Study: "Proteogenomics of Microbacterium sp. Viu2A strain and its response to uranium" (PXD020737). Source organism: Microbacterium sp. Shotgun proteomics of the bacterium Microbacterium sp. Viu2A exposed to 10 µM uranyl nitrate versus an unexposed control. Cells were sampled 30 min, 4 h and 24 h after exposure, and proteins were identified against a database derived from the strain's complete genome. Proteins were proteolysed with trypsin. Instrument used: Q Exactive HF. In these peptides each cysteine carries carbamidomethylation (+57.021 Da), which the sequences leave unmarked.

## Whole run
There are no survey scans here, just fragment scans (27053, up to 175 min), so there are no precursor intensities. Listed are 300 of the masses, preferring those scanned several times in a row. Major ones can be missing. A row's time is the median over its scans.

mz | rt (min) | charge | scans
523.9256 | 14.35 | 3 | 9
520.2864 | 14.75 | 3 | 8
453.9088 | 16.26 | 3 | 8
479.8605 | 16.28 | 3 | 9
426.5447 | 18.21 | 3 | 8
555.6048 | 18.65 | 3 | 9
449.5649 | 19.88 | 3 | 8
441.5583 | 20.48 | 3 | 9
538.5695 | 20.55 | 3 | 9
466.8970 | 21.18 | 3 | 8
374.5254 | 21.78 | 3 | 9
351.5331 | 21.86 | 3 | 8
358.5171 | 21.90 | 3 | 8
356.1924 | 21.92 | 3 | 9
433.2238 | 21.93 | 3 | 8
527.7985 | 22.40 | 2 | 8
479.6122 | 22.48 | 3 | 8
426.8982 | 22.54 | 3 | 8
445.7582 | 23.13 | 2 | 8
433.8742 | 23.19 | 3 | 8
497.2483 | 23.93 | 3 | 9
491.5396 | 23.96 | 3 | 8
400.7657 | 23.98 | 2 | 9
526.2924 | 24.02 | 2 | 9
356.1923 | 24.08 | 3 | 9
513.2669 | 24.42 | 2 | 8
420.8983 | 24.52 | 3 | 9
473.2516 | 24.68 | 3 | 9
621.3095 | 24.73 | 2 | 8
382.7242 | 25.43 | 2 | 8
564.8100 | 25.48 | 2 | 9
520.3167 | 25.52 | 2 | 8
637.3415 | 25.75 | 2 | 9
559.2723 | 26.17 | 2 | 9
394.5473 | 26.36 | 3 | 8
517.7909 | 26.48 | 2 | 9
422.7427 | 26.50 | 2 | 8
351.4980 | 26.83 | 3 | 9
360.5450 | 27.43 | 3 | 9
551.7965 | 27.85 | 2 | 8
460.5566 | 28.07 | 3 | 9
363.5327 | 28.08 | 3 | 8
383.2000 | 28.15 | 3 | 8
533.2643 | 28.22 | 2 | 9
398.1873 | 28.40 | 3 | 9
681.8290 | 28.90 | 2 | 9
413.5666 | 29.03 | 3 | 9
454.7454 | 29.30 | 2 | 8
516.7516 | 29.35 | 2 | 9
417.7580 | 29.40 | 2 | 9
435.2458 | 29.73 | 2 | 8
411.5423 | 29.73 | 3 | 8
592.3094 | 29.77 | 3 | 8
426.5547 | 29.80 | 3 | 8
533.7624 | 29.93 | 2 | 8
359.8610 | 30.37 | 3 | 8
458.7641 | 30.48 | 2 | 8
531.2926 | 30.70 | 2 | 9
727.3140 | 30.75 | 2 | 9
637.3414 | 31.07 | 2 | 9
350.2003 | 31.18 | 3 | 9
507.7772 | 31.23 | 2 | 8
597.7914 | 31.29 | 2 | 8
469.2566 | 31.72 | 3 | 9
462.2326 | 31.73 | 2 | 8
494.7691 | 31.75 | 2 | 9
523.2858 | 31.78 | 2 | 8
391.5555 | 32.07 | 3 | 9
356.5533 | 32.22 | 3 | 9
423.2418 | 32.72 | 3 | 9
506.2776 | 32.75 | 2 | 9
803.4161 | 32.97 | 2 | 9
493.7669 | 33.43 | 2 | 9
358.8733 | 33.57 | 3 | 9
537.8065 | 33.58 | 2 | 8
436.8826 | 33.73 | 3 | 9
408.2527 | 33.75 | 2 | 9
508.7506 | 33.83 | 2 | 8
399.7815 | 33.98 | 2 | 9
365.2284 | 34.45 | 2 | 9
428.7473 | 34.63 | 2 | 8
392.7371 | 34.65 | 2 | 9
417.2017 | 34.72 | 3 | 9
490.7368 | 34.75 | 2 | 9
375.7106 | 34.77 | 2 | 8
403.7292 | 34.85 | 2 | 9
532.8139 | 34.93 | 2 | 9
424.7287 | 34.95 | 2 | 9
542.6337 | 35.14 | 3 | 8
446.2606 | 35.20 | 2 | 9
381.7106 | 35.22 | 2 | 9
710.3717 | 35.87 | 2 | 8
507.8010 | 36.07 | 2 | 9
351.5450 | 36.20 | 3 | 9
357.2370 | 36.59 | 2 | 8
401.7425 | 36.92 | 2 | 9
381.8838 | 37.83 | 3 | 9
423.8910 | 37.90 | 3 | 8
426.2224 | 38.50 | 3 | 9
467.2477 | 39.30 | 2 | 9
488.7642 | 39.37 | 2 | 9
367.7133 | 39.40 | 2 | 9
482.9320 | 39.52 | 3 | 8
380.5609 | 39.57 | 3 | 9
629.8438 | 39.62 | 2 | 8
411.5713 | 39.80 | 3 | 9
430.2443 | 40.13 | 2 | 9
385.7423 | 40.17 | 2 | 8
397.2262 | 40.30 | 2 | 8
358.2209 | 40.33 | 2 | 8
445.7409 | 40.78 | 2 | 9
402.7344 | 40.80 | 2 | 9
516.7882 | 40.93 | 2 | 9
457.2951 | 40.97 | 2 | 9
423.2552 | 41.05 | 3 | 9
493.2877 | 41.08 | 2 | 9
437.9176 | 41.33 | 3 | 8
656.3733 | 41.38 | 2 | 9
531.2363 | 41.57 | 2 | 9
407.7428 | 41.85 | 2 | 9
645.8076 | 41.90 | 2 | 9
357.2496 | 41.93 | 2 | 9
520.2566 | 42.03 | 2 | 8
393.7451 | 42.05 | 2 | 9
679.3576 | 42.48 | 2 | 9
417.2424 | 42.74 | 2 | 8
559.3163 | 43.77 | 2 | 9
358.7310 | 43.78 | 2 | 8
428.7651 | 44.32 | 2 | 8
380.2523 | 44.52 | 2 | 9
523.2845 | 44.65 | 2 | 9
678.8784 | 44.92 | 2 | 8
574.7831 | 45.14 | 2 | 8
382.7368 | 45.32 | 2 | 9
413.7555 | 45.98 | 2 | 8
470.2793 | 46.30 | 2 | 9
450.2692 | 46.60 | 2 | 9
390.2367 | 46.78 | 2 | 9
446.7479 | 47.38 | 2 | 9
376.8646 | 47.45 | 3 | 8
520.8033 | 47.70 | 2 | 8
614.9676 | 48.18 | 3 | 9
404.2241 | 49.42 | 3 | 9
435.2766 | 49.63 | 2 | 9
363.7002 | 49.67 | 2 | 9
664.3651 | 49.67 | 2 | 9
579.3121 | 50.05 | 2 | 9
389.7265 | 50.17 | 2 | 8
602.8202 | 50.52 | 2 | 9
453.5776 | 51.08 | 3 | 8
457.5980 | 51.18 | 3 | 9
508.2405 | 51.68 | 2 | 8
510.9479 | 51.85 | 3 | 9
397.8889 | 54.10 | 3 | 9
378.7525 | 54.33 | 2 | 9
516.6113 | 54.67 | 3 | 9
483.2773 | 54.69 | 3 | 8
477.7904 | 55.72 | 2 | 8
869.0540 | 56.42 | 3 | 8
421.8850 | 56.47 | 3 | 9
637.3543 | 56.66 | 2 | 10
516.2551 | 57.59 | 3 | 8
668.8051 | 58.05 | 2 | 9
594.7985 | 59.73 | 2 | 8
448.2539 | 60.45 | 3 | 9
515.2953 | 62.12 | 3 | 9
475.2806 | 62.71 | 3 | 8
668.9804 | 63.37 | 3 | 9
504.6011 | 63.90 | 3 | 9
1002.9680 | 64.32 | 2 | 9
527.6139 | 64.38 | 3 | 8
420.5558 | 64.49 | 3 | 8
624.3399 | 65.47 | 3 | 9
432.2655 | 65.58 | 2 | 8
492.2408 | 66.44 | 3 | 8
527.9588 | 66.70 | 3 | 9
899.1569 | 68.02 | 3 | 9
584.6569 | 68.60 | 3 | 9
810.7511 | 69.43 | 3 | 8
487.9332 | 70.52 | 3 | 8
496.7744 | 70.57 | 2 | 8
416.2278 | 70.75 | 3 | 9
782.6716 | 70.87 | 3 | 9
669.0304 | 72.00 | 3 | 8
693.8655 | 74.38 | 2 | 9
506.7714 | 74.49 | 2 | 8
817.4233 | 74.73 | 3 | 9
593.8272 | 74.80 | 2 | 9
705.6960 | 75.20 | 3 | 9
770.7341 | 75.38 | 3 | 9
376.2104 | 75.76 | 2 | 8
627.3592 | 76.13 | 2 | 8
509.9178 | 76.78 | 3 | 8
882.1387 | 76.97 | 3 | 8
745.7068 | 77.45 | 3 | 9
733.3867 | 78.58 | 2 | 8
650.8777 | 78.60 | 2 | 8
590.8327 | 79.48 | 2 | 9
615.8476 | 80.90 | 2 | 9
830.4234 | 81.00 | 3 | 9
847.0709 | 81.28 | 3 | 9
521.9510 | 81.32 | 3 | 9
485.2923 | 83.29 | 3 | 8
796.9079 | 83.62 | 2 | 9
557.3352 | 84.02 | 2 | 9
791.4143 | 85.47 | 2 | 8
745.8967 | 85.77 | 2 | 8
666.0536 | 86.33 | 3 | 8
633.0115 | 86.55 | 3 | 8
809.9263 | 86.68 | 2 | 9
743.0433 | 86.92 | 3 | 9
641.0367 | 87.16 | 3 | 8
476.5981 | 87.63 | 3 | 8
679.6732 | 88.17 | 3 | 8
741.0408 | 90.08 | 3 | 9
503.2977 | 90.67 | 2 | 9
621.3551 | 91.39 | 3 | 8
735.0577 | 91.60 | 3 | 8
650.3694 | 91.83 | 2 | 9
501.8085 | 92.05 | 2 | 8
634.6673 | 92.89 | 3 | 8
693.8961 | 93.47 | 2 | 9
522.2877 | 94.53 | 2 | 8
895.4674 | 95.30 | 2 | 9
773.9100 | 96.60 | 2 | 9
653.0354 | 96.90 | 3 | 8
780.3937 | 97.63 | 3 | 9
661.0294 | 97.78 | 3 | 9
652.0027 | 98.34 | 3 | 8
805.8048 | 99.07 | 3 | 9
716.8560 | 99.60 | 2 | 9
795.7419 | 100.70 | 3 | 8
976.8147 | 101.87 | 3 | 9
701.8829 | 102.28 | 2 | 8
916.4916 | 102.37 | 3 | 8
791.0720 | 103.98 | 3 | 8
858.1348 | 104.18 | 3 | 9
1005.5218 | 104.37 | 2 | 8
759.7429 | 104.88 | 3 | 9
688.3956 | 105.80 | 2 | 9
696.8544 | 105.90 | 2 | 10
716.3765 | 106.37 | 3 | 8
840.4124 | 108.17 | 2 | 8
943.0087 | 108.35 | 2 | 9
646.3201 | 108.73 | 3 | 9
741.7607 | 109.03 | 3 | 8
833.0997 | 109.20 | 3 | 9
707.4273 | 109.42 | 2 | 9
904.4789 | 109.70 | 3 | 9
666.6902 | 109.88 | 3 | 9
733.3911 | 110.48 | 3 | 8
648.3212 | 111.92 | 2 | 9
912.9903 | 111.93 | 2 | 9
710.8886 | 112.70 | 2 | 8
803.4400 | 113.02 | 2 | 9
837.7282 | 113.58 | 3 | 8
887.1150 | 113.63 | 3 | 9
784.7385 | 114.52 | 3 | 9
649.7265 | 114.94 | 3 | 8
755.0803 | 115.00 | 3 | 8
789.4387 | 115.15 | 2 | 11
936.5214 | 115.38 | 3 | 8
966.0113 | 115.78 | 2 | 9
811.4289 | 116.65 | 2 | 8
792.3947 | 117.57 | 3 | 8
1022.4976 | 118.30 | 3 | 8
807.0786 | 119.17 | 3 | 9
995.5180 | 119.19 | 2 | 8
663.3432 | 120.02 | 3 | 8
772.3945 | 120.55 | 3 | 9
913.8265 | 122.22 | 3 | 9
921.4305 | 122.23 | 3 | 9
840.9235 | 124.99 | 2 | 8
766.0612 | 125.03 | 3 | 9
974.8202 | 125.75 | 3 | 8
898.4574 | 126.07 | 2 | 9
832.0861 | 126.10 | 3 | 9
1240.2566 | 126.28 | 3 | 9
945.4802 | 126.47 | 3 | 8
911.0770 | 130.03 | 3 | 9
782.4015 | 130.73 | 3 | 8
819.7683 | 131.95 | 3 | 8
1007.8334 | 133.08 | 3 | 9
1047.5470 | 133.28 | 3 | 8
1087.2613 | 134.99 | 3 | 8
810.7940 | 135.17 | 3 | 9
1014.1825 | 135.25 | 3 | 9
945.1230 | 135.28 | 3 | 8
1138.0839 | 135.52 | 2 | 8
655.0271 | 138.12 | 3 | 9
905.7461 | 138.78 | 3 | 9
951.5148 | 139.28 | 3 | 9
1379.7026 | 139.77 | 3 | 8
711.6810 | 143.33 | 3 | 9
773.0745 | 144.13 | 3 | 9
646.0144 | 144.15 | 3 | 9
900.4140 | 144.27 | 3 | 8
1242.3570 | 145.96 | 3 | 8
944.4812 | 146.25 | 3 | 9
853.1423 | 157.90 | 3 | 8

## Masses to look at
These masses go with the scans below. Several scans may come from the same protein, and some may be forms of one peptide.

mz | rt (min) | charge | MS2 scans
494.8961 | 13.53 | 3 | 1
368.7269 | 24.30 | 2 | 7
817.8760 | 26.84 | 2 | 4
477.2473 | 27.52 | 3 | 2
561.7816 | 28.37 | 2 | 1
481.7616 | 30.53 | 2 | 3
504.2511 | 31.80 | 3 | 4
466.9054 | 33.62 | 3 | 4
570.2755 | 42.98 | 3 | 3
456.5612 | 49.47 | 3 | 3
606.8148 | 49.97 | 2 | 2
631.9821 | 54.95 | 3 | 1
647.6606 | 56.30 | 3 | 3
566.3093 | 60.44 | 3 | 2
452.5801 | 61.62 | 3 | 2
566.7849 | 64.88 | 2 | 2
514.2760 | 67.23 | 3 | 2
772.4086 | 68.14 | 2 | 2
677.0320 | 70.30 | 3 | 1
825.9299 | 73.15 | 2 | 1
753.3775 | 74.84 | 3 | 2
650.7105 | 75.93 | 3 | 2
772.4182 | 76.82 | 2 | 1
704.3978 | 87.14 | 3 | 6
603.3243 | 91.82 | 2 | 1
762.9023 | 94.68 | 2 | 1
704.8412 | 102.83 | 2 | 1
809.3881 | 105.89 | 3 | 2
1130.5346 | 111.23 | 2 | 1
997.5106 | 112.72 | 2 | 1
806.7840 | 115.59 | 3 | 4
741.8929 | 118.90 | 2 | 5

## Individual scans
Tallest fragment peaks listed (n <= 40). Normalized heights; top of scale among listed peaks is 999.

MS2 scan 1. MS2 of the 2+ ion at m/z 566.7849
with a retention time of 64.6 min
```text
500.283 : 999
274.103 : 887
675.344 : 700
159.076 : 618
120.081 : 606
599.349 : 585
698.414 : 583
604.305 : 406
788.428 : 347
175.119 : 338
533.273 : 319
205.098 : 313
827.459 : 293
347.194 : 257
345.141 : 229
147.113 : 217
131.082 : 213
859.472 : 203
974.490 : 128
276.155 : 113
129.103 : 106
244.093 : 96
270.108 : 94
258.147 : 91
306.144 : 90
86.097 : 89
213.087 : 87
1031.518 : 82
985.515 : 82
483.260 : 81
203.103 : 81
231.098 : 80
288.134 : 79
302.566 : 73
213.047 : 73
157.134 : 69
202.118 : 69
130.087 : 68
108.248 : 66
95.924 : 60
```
Marked peaks:
86.097 immonium L/I
129.103 y1-H2O
130.087 y1-NH3
131.082 a2
147.113 y1
159.076 b2
244.093 int(GDA)
258.147 y2-H2O
274.103 b3
276.155 y2
345.141 b4
347.194 y3
533.273 y4
604.305 y5
675.344 y6
788.428 y7
859.472 y8
974.490 y9
1031.518 y10
Candidates:
1) TGDALAAWAEK: secure
Likely co-fragmented peptide: FGTEVVPLDR, 2+, precursor 566.80. Ions: y1 175.119, b2 205.098, b3 306.144, y4 500.283, y5 599.349, y6 698.414, y7 827.459

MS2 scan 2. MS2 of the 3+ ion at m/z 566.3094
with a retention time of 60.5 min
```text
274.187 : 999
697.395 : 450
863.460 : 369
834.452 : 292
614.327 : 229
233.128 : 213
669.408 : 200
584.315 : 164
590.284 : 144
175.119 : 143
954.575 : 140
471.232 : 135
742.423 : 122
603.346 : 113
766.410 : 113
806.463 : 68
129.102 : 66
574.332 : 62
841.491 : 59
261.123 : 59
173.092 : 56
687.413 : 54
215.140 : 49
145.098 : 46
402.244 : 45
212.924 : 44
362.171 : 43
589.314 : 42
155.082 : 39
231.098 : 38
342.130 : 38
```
Marked peaks:
175.119 y1
215.140 int(TL)
233.128 int(PY-CO)
261.123 int(PY)
274.187 y2
362.171 int(PYT)
471.232 b4
584.315 b5
589.314 b10-H2O^2
590.284 int(PYTLD)
603.346 y5
669.408 a6
697.395 b6
766.410 y6
806.463 a7
834.452 b7
863.460 y7
Candidates:
1) RANEILHPYTLDVR: secure
Likely co-fragmented peptide: ATEETLVLVKPDGVAR, 3+, precursor 566.65. Ions: b2 173.092, y4 402.244, y6 614.327, y7 742.423, y8 841.491, y9 954.575

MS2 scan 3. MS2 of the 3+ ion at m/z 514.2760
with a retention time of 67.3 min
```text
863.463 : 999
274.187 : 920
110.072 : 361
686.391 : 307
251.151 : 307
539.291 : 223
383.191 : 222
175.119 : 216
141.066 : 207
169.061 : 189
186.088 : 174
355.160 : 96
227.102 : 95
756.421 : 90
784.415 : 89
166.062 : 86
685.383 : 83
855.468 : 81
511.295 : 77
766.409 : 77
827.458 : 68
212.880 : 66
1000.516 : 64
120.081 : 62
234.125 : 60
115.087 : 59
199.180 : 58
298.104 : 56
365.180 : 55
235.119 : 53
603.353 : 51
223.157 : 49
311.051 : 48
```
Relative to scan 2, the neutral mass is about 156.10 Da lighter. Recurring here: scan 2's y1, y2, y6 and y7.
Marked peaks:
110.072 immonium H
169.061 b2-NH3
175.119 y1
186.088 b2
223.157 int(LH-CO)
235.119 int(HP)
251.151 int(LH)
274.187 y2
298.104 b3-NH3
766.409 y6
863.463 y7
1000.516 y8
Candidates:
1) ANEILHPYTLDVR: secure

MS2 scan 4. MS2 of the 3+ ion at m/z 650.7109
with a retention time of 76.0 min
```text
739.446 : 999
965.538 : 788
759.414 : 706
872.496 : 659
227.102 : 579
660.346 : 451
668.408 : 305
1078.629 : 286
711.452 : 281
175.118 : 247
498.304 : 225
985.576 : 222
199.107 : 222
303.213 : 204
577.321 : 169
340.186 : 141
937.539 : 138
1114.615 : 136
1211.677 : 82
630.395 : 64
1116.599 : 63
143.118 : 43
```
Marked peaks:
175.118 y1
199.107 int(PE-CO)
227.102 int(PE)
303.213 y2
340.186 int(PEI)
498.304 b4
660.346 y5
668.408 b6
711.452 a7
739.446 b7
759.414 y6
872.496 y7
965.538 b9
985.576 y8
1078.629 b10
1114.615 y9
1211.677 y10
Candidates:
1) RLIDLGAPEIIVNNEKR: secure

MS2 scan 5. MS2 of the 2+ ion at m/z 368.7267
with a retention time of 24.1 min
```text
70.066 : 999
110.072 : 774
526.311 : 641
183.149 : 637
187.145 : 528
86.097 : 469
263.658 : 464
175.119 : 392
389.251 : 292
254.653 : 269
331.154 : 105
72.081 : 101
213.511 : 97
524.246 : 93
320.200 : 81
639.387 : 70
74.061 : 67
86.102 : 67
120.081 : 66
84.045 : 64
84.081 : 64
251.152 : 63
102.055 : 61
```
Marked peaks: nothing assigned
Candidates: no reliable match

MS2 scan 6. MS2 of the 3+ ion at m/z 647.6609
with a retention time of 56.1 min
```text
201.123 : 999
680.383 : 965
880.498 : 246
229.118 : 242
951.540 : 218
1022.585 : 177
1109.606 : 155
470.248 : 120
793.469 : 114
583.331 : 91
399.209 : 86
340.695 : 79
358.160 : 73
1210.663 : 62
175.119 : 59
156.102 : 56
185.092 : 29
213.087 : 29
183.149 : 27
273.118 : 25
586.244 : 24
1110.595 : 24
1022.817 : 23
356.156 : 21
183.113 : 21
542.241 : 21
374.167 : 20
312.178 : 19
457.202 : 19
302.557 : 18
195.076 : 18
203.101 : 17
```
Marked peaks:
175.119 y1
185.092 int(TT-H2O)
201.123 a2
203.101 int(TT)
229.118 b2
273.118 int(TGN)
312.178 y2
340.695 y6^2
358.160 b3
374.167 int(TTGN)
399.209 y3
470.248 y4
542.241 b5-H2O
583.331 y5
680.383 y6
793.469 y7
880.498 y8
951.540 y9
1022.585 y10
1109.606 y11
1210.663 y12
Candidates:
1) DIETTGNTSAASIPLASHR: secure

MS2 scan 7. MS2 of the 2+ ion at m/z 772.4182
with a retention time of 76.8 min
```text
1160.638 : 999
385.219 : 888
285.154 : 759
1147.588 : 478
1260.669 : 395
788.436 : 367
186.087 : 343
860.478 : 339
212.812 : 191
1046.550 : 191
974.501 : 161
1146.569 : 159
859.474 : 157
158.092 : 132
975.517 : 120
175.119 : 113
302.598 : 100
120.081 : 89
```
Marked peaks:
120.081 immonium F
158.092 a2
175.119 y1
186.087 b2
285.154 b3
788.436 y7
859.474 y8
974.501 y9
Candidates:
1) NAVLTADAPGFVVNR: secure

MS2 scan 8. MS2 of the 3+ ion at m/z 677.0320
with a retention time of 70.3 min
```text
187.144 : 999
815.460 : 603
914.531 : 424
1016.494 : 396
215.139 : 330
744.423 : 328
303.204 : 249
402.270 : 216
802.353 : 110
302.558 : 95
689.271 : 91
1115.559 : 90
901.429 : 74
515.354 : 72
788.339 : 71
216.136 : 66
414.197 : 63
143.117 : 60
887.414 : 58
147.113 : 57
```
Marked peaks:
147.113 y1
187.144 a2
215.139 b2
303.204 y3
402.270 y4
414.197 int(ANDL)
515.354 y5
744.423 y7
815.460 y8
914.531 y9
1016.494 b10
1115.559 b11
Candidates:
1) TIISKGDGDEVVANDLVGVK: probable

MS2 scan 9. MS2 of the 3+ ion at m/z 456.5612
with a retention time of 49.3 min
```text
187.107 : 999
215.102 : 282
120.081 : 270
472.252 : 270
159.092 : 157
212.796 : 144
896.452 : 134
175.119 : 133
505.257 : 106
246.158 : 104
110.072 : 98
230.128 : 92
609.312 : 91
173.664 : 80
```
Marked peaks:
110.072 immonium H
159.092 immonium W
175.119 y1
187.107 a2
215.102 b2
246.158 y2
472.252 y4
609.312 y5
896.452 y8
Candidates:
1) DVAWTSVHPEAR: secure

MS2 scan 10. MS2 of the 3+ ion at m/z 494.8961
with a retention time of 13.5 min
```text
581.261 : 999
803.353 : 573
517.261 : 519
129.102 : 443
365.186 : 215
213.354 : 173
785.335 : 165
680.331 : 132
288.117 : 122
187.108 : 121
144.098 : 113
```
Marked peaks:
129.102 y1-H2O
187.108 int(VS)
288.117 int(SEA)
365.186 y3
517.261 y5-CH4SO
581.261 y5
680.331 y6
785.335 b9-H2O
803.353 b9
Candidates:
1) SKGEAGTGDVSEAM[Oxidation]K: uncertain

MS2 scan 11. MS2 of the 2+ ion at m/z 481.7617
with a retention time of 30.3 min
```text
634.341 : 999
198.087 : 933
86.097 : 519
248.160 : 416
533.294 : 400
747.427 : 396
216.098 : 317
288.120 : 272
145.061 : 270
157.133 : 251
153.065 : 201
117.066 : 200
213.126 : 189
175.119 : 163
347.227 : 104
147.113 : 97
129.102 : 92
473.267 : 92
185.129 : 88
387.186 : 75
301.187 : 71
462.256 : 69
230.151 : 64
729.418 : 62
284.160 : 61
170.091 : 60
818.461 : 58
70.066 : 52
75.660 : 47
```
Marked peaks:
86.097 immonium L/I
117.066 a2
129.102 y1-H2O
145.061 b2
147.113 y1
157.133 int(AL-CO)
185.129 int(AL)
198.087 b3-H2O
216.098 b3
230.151 y2-H2O
248.160 y2
288.120 int(TAD)
347.227 y3
387.186 int(TADV)
462.256 y4
533.294 y5
634.341 y6
729.418 y7-H2O
747.427 y7
818.461 y8
Candidates:
1) GSALTADVTK: secure

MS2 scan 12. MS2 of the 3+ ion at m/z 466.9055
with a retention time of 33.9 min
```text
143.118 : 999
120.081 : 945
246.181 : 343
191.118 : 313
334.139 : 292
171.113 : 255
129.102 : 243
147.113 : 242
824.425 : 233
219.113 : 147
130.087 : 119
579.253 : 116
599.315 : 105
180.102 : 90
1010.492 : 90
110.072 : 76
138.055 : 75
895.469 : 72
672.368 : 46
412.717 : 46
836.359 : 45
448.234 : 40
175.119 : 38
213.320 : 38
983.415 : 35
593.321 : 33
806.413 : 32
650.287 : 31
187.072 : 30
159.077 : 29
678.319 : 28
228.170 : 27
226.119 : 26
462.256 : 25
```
Marked peaks:
110.072 immonium H
120.081 immonium F
129.102 y1-H2O
130.087 y1-NH3
143.118 a2
147.113 y1
159.077 int(AD-CO)
171.113 b2
187.072 int(AD)
191.118 int(FA-CO)
219.113 int(FA)
226.119 int(PQ)
228.170 y2-H2O
246.181 y2
334.139 int(FAD)
412.717 y7^2
448.234 y8^2
462.256 y4
579.253 int(PQHTD)
599.315 y5
678.319 int(PQHTDV)
806.413 y7-H2O
824.425 y7
895.469 y8
1010.492 y9
Candidates:
1) AVFADAPQHTDVK: secure

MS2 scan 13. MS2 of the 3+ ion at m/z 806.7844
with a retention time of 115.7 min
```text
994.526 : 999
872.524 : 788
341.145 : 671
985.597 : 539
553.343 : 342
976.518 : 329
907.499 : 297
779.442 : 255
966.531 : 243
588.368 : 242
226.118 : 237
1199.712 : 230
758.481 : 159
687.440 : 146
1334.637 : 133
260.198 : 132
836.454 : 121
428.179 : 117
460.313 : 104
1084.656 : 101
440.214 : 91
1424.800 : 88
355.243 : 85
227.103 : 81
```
Marked peaks:
226.118 int(PQ)
227.103 int(PE)
260.198 y2
341.145 int(PQD)
355.243 b3
428.179 int(SPQD)
440.214 int(PQDV)
460.313 y4
553.343 b5
588.368 y5
687.440 y6
758.481 y7
779.442 b7
836.454 b8
872.524 y8
907.499 b9
966.531 a10
976.518 b10-H2O
985.597 y9
994.526 b10
1084.656 y10
1199.712 y11
1424.800 y13
Candidates:
1) VRVPTPEGASPQDVLNAVQTVLK: secure

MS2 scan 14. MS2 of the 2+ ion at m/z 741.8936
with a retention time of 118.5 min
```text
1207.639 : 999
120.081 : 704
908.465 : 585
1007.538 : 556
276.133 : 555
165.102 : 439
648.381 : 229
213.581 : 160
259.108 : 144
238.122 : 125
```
Marked peaks:
120.081 immonium F
259.108 b2-NH3
276.133 b2
648.381 y6
908.465 y8
1007.538 y9
1207.639 y11
Candidates:
1) FQSLVEMGLGFVR: probable

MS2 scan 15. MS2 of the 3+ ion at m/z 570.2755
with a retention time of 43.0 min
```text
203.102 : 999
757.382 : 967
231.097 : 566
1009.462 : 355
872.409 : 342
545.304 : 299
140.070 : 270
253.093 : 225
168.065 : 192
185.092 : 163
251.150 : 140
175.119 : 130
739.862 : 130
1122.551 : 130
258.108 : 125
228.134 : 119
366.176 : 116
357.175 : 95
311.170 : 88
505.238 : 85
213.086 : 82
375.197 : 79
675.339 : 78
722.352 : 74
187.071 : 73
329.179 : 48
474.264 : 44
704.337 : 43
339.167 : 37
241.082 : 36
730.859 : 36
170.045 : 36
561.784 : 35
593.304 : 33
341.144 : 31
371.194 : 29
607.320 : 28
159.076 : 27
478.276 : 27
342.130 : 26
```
Marked peaks:
159.076 int(EG-CO)
175.119 y1
187.071 int(EG)
203.102 a2
213.086 b2-H2O
228.134 int(GAV)
231.097 b2
251.150 int(LH)
253.093 int(HD)
258.108 int(EGA)
342.130 b3-H2O
357.175 int(EGAV)
366.176 int(LHD)
371.194 int(AVAE)
375.197 y3
474.264 y4
505.238 y9^2
545.304 y5
561.784 y10^2
675.339 y13^2
730.859 y14-H2O^2
739.862 y14^2
757.382 y7
872.409 y8
1009.462 y9
1122.551 y10
Candidates:
1) TEEGAVLHDPDAVAER: secure

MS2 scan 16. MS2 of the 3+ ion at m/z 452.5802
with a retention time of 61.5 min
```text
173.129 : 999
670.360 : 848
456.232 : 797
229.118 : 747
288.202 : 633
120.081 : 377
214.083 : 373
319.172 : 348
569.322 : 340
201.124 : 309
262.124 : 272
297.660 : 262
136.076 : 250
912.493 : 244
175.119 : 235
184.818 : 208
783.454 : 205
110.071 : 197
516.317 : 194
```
Marked peaks:
110.071 immonium H
173.129 int(SL-CO)
175.119 y1
201.124 int(SL)
214.083 b3-H2O
229.118 int(VE)
319.172 y3
456.232 y4
569.322 y5
670.360 y6
783.454 y7
912.493 y8
Candidates:
1) GSSLVELTLHSGR: secure

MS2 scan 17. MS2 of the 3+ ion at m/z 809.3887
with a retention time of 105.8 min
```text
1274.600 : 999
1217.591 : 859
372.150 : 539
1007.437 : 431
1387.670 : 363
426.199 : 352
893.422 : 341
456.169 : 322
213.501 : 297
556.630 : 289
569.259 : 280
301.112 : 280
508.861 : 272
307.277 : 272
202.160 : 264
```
Marked peaks:
301.112 b3
372.150 b4
456.169 int(PNED)
1007.437 y8
1217.591 y10
1274.600 y11
1387.670 y12
Candidates:
1) GENAVPNEDLIGPIDSSDEWIR: probable

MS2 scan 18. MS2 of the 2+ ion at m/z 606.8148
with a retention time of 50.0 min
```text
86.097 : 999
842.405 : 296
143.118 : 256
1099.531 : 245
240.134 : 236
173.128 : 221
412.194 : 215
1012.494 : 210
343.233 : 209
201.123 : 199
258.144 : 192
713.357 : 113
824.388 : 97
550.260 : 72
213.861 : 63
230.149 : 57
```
Marked peaks:
86.097 immonium L/I
173.128 a2
201.123 b2
230.149 a3
240.134 b3-H2O
258.144 b3
412.194 y4
713.357 y7
824.388 y8-H2O
842.405 y8
1012.494 y10
1099.531 y11
Candidates:
1) ISGIESTLHAQG: secure

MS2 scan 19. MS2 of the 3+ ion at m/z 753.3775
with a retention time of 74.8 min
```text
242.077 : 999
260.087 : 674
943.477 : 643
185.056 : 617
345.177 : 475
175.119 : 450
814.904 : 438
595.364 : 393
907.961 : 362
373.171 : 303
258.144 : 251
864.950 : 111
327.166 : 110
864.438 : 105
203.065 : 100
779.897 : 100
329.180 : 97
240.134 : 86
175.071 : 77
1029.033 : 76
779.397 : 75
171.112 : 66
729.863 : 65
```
Marked peaks:
171.112 int(GI)
175.071 a2
175.119 y1
185.056 b2-H2O
203.065 b2
240.134 int(SGI-H2O)
242.077 b3-H2O
258.144 int(SGI)
260.087 b3
329.180 int(SGIA)
345.177 a4
373.171 b4
595.364 y5
729.863 y12^2
779.397 y13^2
779.897 y13^2 isotope
814.904 y14^2
864.438 y15^2
907.961 y16^2
943.477 y17^2
Candidates:
1) DSGIASVAVYADQDRDALHVR: secure

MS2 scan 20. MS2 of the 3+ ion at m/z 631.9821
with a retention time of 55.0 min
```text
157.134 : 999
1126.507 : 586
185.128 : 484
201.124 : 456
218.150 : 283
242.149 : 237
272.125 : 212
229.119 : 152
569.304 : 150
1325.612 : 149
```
Marked peaks:
157.134 a2
185.128 b2
201.124 y2-NH3
218.150 y2
229.119 int(DI)
242.149 b3
272.125 int(GVD)
569.304 y5
1126.507 y11
Candidates:
1) ALGVDIAQGQDDAAHVDAK: probable

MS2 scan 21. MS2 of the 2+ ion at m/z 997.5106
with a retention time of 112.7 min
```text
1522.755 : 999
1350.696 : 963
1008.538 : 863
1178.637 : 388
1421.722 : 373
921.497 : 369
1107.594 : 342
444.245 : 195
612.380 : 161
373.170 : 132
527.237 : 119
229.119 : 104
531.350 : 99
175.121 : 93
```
Marked peaks:
229.119 b2
373.170 b4
531.350 y5
921.497 y9
1008.538 y10
1107.594 y11
1178.637 y12
1350.696 y14
1421.722 y15
1522.755 y16
Candidates:
1) LDSGVTAGDAVSGAFDSLLAK: secure

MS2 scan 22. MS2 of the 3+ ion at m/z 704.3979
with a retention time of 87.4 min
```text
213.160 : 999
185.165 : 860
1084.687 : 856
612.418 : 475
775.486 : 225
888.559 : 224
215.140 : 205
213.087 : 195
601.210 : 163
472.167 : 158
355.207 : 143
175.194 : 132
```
Marked peaks:
185.165 a2
213.087 int(PD)
213.160 b2
215.140 int(LT)
472.167 int(PDSGD)
601.210 int(PDSGDE)
612.418 y5
775.486 y6
888.559 y7
1084.687 y9
Candidates:
1) VILTPDSGDEPVIYPVLKR: probable

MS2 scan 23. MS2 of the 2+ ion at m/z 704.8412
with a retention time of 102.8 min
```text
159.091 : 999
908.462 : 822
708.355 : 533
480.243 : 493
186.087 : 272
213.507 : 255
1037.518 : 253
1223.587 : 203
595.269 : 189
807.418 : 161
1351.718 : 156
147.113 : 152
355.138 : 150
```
Marked peaks:
147.113 y1
159.091 immonium W
186.087 b2
355.138 b3-NH3
480.243 y4
595.269 y5
708.355 y6
807.418 y7
908.462 y8
1037.518 y9
1223.587 y10
Candidates:
1) ANWETVIDGFEK: secure

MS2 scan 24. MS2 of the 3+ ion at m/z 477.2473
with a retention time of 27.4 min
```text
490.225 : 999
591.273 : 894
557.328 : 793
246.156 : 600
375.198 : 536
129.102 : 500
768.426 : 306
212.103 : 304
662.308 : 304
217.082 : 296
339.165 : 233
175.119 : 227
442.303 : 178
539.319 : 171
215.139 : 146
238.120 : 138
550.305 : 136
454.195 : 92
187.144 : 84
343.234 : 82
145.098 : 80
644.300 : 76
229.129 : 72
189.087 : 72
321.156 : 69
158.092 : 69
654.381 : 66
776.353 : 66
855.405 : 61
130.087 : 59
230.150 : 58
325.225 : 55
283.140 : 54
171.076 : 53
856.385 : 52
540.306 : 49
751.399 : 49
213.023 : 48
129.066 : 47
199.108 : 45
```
Marked peaks:
158.092 y1-NH3
175.119 y1
187.144 int(TL-CO)
189.087 int(TD-CO)
212.103 int(PN)
215.139 int(TL)
217.082 int(TD)
229.129 y2-NH3
230.150 b2
246.156 y2
283.140 int(PNA)
325.225 b3-H2O
343.234 b3
375.198 y3
442.303 b4
490.225 y4
539.319 b5-H2O
540.306 b5-NH3
557.328 b5
591.273 y5
644.300 y6-H2O
654.381 b6
662.308 y6
751.399 b7-NH3
768.426 b7
776.353 y7
856.385 y8-NH3
Candidates:
1) KTLVDPNATDEAR: secure

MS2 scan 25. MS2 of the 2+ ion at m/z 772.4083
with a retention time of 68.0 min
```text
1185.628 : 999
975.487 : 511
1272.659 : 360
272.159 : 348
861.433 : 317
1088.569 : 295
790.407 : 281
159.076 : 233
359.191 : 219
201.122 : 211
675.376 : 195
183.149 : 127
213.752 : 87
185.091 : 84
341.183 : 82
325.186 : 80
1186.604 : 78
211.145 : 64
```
Marked peaks:
159.076 b2
183.149 int(PL-CO)
185.091 int(SP)
201.122 int(LS)
211.145 int(PL)
272.159 b3
325.186 int(PLN)
341.183 b4-H2O
359.191 b4
675.376 y6
790.407 y7
861.433 y8
975.487 y9
1088.569 y10
1185.628 y11
1272.659 y12
Candidates:
1) SALSPLNADATQLSR: secure

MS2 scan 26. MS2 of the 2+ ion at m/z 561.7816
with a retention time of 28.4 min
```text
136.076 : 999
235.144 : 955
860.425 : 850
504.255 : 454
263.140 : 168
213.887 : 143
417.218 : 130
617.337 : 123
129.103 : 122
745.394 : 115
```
Marked peaks:
136.076 immonium Y
235.144 a2
263.140 b2
417.218 y4
504.255 y5
617.337 y6
745.394 y7
860.425 y8
Candidates:
1) YVDQLSGGQR: secure

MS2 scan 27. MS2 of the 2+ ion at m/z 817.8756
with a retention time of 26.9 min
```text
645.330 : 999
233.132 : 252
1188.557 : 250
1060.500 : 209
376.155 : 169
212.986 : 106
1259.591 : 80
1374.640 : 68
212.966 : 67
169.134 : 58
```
Marked peaks:
233.132 a2
376.155 b3
645.330 y6
1060.500 y10
1188.557 y12
1259.591 y13
Candidates:
1) M[Oxidation]IDAGATQADPGSTQR: probable

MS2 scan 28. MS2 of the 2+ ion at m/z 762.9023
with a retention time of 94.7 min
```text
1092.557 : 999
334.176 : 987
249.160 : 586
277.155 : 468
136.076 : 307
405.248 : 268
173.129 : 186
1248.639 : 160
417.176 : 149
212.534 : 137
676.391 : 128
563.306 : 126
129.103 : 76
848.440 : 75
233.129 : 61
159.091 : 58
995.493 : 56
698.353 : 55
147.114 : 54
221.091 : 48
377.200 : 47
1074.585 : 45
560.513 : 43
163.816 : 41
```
Marked peaks: nothing assigned
Candidates: unknown

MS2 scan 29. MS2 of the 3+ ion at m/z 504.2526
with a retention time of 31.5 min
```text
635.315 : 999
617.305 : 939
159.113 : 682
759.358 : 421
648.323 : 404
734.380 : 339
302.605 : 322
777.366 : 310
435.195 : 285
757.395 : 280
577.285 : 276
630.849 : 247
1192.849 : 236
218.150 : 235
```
Marked peaks:
218.150 y2
435.195 b3
577.285 y5
617.305 b5-H2O
635.315 b5
648.323 y6
734.380 b6
759.358 y7-H2O
777.366 y7
Candidates:
1) YRDVTVEATEEAK: secure

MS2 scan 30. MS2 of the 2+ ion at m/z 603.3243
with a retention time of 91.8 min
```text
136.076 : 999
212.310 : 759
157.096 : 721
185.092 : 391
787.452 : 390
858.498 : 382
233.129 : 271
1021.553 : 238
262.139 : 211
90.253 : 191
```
Marked peaks:
136.076 immonium Y
157.096 a2
185.092 b2
262.139 y2
787.452 y7
858.498 y8
1021.553 y9
Candidates:
1) SPYAALDLLDK: probable

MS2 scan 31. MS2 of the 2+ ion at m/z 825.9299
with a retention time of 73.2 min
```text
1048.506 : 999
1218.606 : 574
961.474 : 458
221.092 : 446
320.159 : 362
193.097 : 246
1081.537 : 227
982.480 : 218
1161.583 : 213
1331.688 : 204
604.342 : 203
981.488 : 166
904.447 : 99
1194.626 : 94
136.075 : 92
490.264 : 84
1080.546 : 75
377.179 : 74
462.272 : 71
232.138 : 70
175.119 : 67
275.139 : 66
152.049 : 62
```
Marked peaks:
136.075 immonium Y
175.119 y1
193.097 a2
221.092 b2
232.138 y2
320.159 b3
462.272 a5
490.264 b5
604.342 y6
904.447 y9
961.474 y10
1048.506 y11
1161.583 y12
1218.606 y13
1331.688 y14
Candidates:
1) GYVLGISGGQDSTLAGR: secure

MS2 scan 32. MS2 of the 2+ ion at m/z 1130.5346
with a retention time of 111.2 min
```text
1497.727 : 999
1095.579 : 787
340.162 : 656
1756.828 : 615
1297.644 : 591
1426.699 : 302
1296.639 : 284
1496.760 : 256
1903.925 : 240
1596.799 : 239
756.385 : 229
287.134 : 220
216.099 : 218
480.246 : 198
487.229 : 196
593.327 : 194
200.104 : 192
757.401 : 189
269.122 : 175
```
Marked peaks:
200.104 int(AGA)
216.099 b3
269.122 b4-H2O
287.134 b4
340.162 b5-H2O
480.246 y4
487.229 b6-H2O
593.327 y5
756.385 y6
1095.579 y9
1296.639 y11
Candidates:
1) SAGAAFCVAESNPELYLDFAK: probable

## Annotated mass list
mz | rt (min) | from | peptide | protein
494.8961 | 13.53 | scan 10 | SKGEAGTGDVSEAM[Oxidation]K (uncertain) | pdxS, if the peptide is right
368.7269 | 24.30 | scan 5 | no label | -
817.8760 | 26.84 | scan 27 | M[Oxidation]IDAGATQADPGSTQR | Extracellular solute-binding protein (A0AAD3ZXR0)
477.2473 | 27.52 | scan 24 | KTLVDPNATDEAR | rpsN
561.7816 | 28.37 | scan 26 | YVDQLSGGQR | ABC transporter (A0A4Y4B9W0)
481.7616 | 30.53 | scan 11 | GSALTADVTK | Amino acid ABC transporter substrate-binding protein (A0A4Y4B4Z8)
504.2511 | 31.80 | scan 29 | YRDVTVEATEEAK | rpoC
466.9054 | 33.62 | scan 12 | AVFADAPQHTDVK | UPF0336 protein F6W70_03100 (A0AAD3X3A7)
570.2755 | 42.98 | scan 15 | TEEGAVLHDPDAVAER | pxpA
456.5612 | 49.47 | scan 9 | DVAWTSVHPEAR | trmB
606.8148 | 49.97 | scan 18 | ISGIESTLHAQG | Uncharacterized protein (A0AAJ5VD53)
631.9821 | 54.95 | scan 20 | ALGVDIAQGQDDAAHVDAK | VOC family protein (A0ACD4B512)
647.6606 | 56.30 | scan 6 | DIETTGNTSAASIPLASHR | Beta-ketoacyl-[acyl-carrier-protein] synthase III (A0A4Y4B9M6)
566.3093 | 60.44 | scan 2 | RANEILHPYTLDVR | 3-hydroxybenzoate 4-monooxygenase (A0AAD3ZYF2)
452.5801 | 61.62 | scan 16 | GSSLVELTLHSGR | Pseudouridine synthase (A0AAD3X8E8)
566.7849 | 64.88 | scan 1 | TGDALAAWAEK | 3-hydroxybenzoate 4-monooxygenase (A0AAD3ZYF2)
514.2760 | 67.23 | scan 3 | ANEILHPYTLDVR | 3-hydroxybenzoate 4-monooxygenase (A0AAD3ZYF2)
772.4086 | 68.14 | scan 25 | SALSPLNADATQLSR | DUF3071 domain-containing protein (A0AAD3X8H6)
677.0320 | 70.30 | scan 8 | TIISKGDGDEVVANDLVGVK | Peptidyl-prolyl cis-trans isomerase (A0AAD3X4C4)
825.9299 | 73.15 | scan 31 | GYVLGISGGQDSTLAGR | nadE
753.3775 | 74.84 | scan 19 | DSGIASVAVYADQDRDALHVR | ATP-grasp domain-containing protein (A0A4Y4B6G9)
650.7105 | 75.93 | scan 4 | RLIDLGAPEIIVNNEKR | rpoC
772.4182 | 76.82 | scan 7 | NAVLTADAPGFVVNR | 3-hydroxyacyl-CoA dehydrogenase (A0A4Y4B9V7)
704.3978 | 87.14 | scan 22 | VILTPDSGDEPVIYPVLKR | rpoC
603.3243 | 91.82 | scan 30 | SPYAALDLLDK | 3-hydroxyacyl-CoA dehydrogenase (A0A4Y4B9V7)
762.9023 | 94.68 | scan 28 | no label | -
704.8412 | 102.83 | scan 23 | ANWETVIDGFEK | Extracellular solute-binding protein (A0AAD3ZXR0)
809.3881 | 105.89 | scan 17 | GENAVPNEDLIGPIDSSDEWIR | Beta-ketoacyl-[acyl-carrier-protein] synthase III (A0A4Y4B9M6)
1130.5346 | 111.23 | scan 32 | SAGAAFCVAESNPELYLDFAK | DsbA family protein (A0ACD4B497)
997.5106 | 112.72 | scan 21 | LDSGVTAGDAVSGAFDSLLAK | ATP-grasp domain-containing protein (A0A4Y4B6G9)
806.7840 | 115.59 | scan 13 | VRVPTPEGASPQDVLNAVQTVLK | ROK family protein (A0AAD3X4Z5)
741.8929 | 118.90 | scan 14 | FQSLVEMGLGFVR | atpB

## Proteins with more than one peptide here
- Scans 1, 2 and 3: 3 peptides of 3-hydroxybenzoate 4-monooxygenase (F6W70_14600, A0AAD3ZYF2, Microbacterium maritypicum). These scans cover residues 295-308 and 499-509 of its 623 residues.
- Scans 4, 22 and 29: 3 peptides of DNA-directed RNA polymerase subunit beta' (rpoC, A0A4Y4B5L0, Microbacterium maritypicum). These scans cover residues 356-372, 1049-1067 and 1240-1252 of its 1291 residues.
- Scans 6 and 17: 2 peptides of Beta-ketoacyl-[acyl-carrier-protein] synthase III (F6W70_09190, A0A4Y4B9M6, Microbacterium maritypicum). These scans cover residues 24-45 and 283-301 of its 333 residues.
- Scans 7 and 30: 2 peptides of 3-hydroxyacyl-CoA dehydrogenase (MLI01_19590, A0A4Y4B9V7, Microbacterium maritypicum). These scans cover residues 280-290 and 520-534 of its 718 residues.
- Scans 19 and 21: 2 peptides of ATP-grasp domain-containing protein (F6W70_15260, A0A4Y4B6G9, Microbacterium maritypicum). These scans cover residues 25-45 and 368-388 of its 588 residues.
- Scans 23 and 27: 2 peptides of Extracellular solute-binding protein (F6W70_16280, A0AAD3ZXR0, Microbacterium maritypicum). These scans cover residues 54-65 and 239-254 of its 414 residues.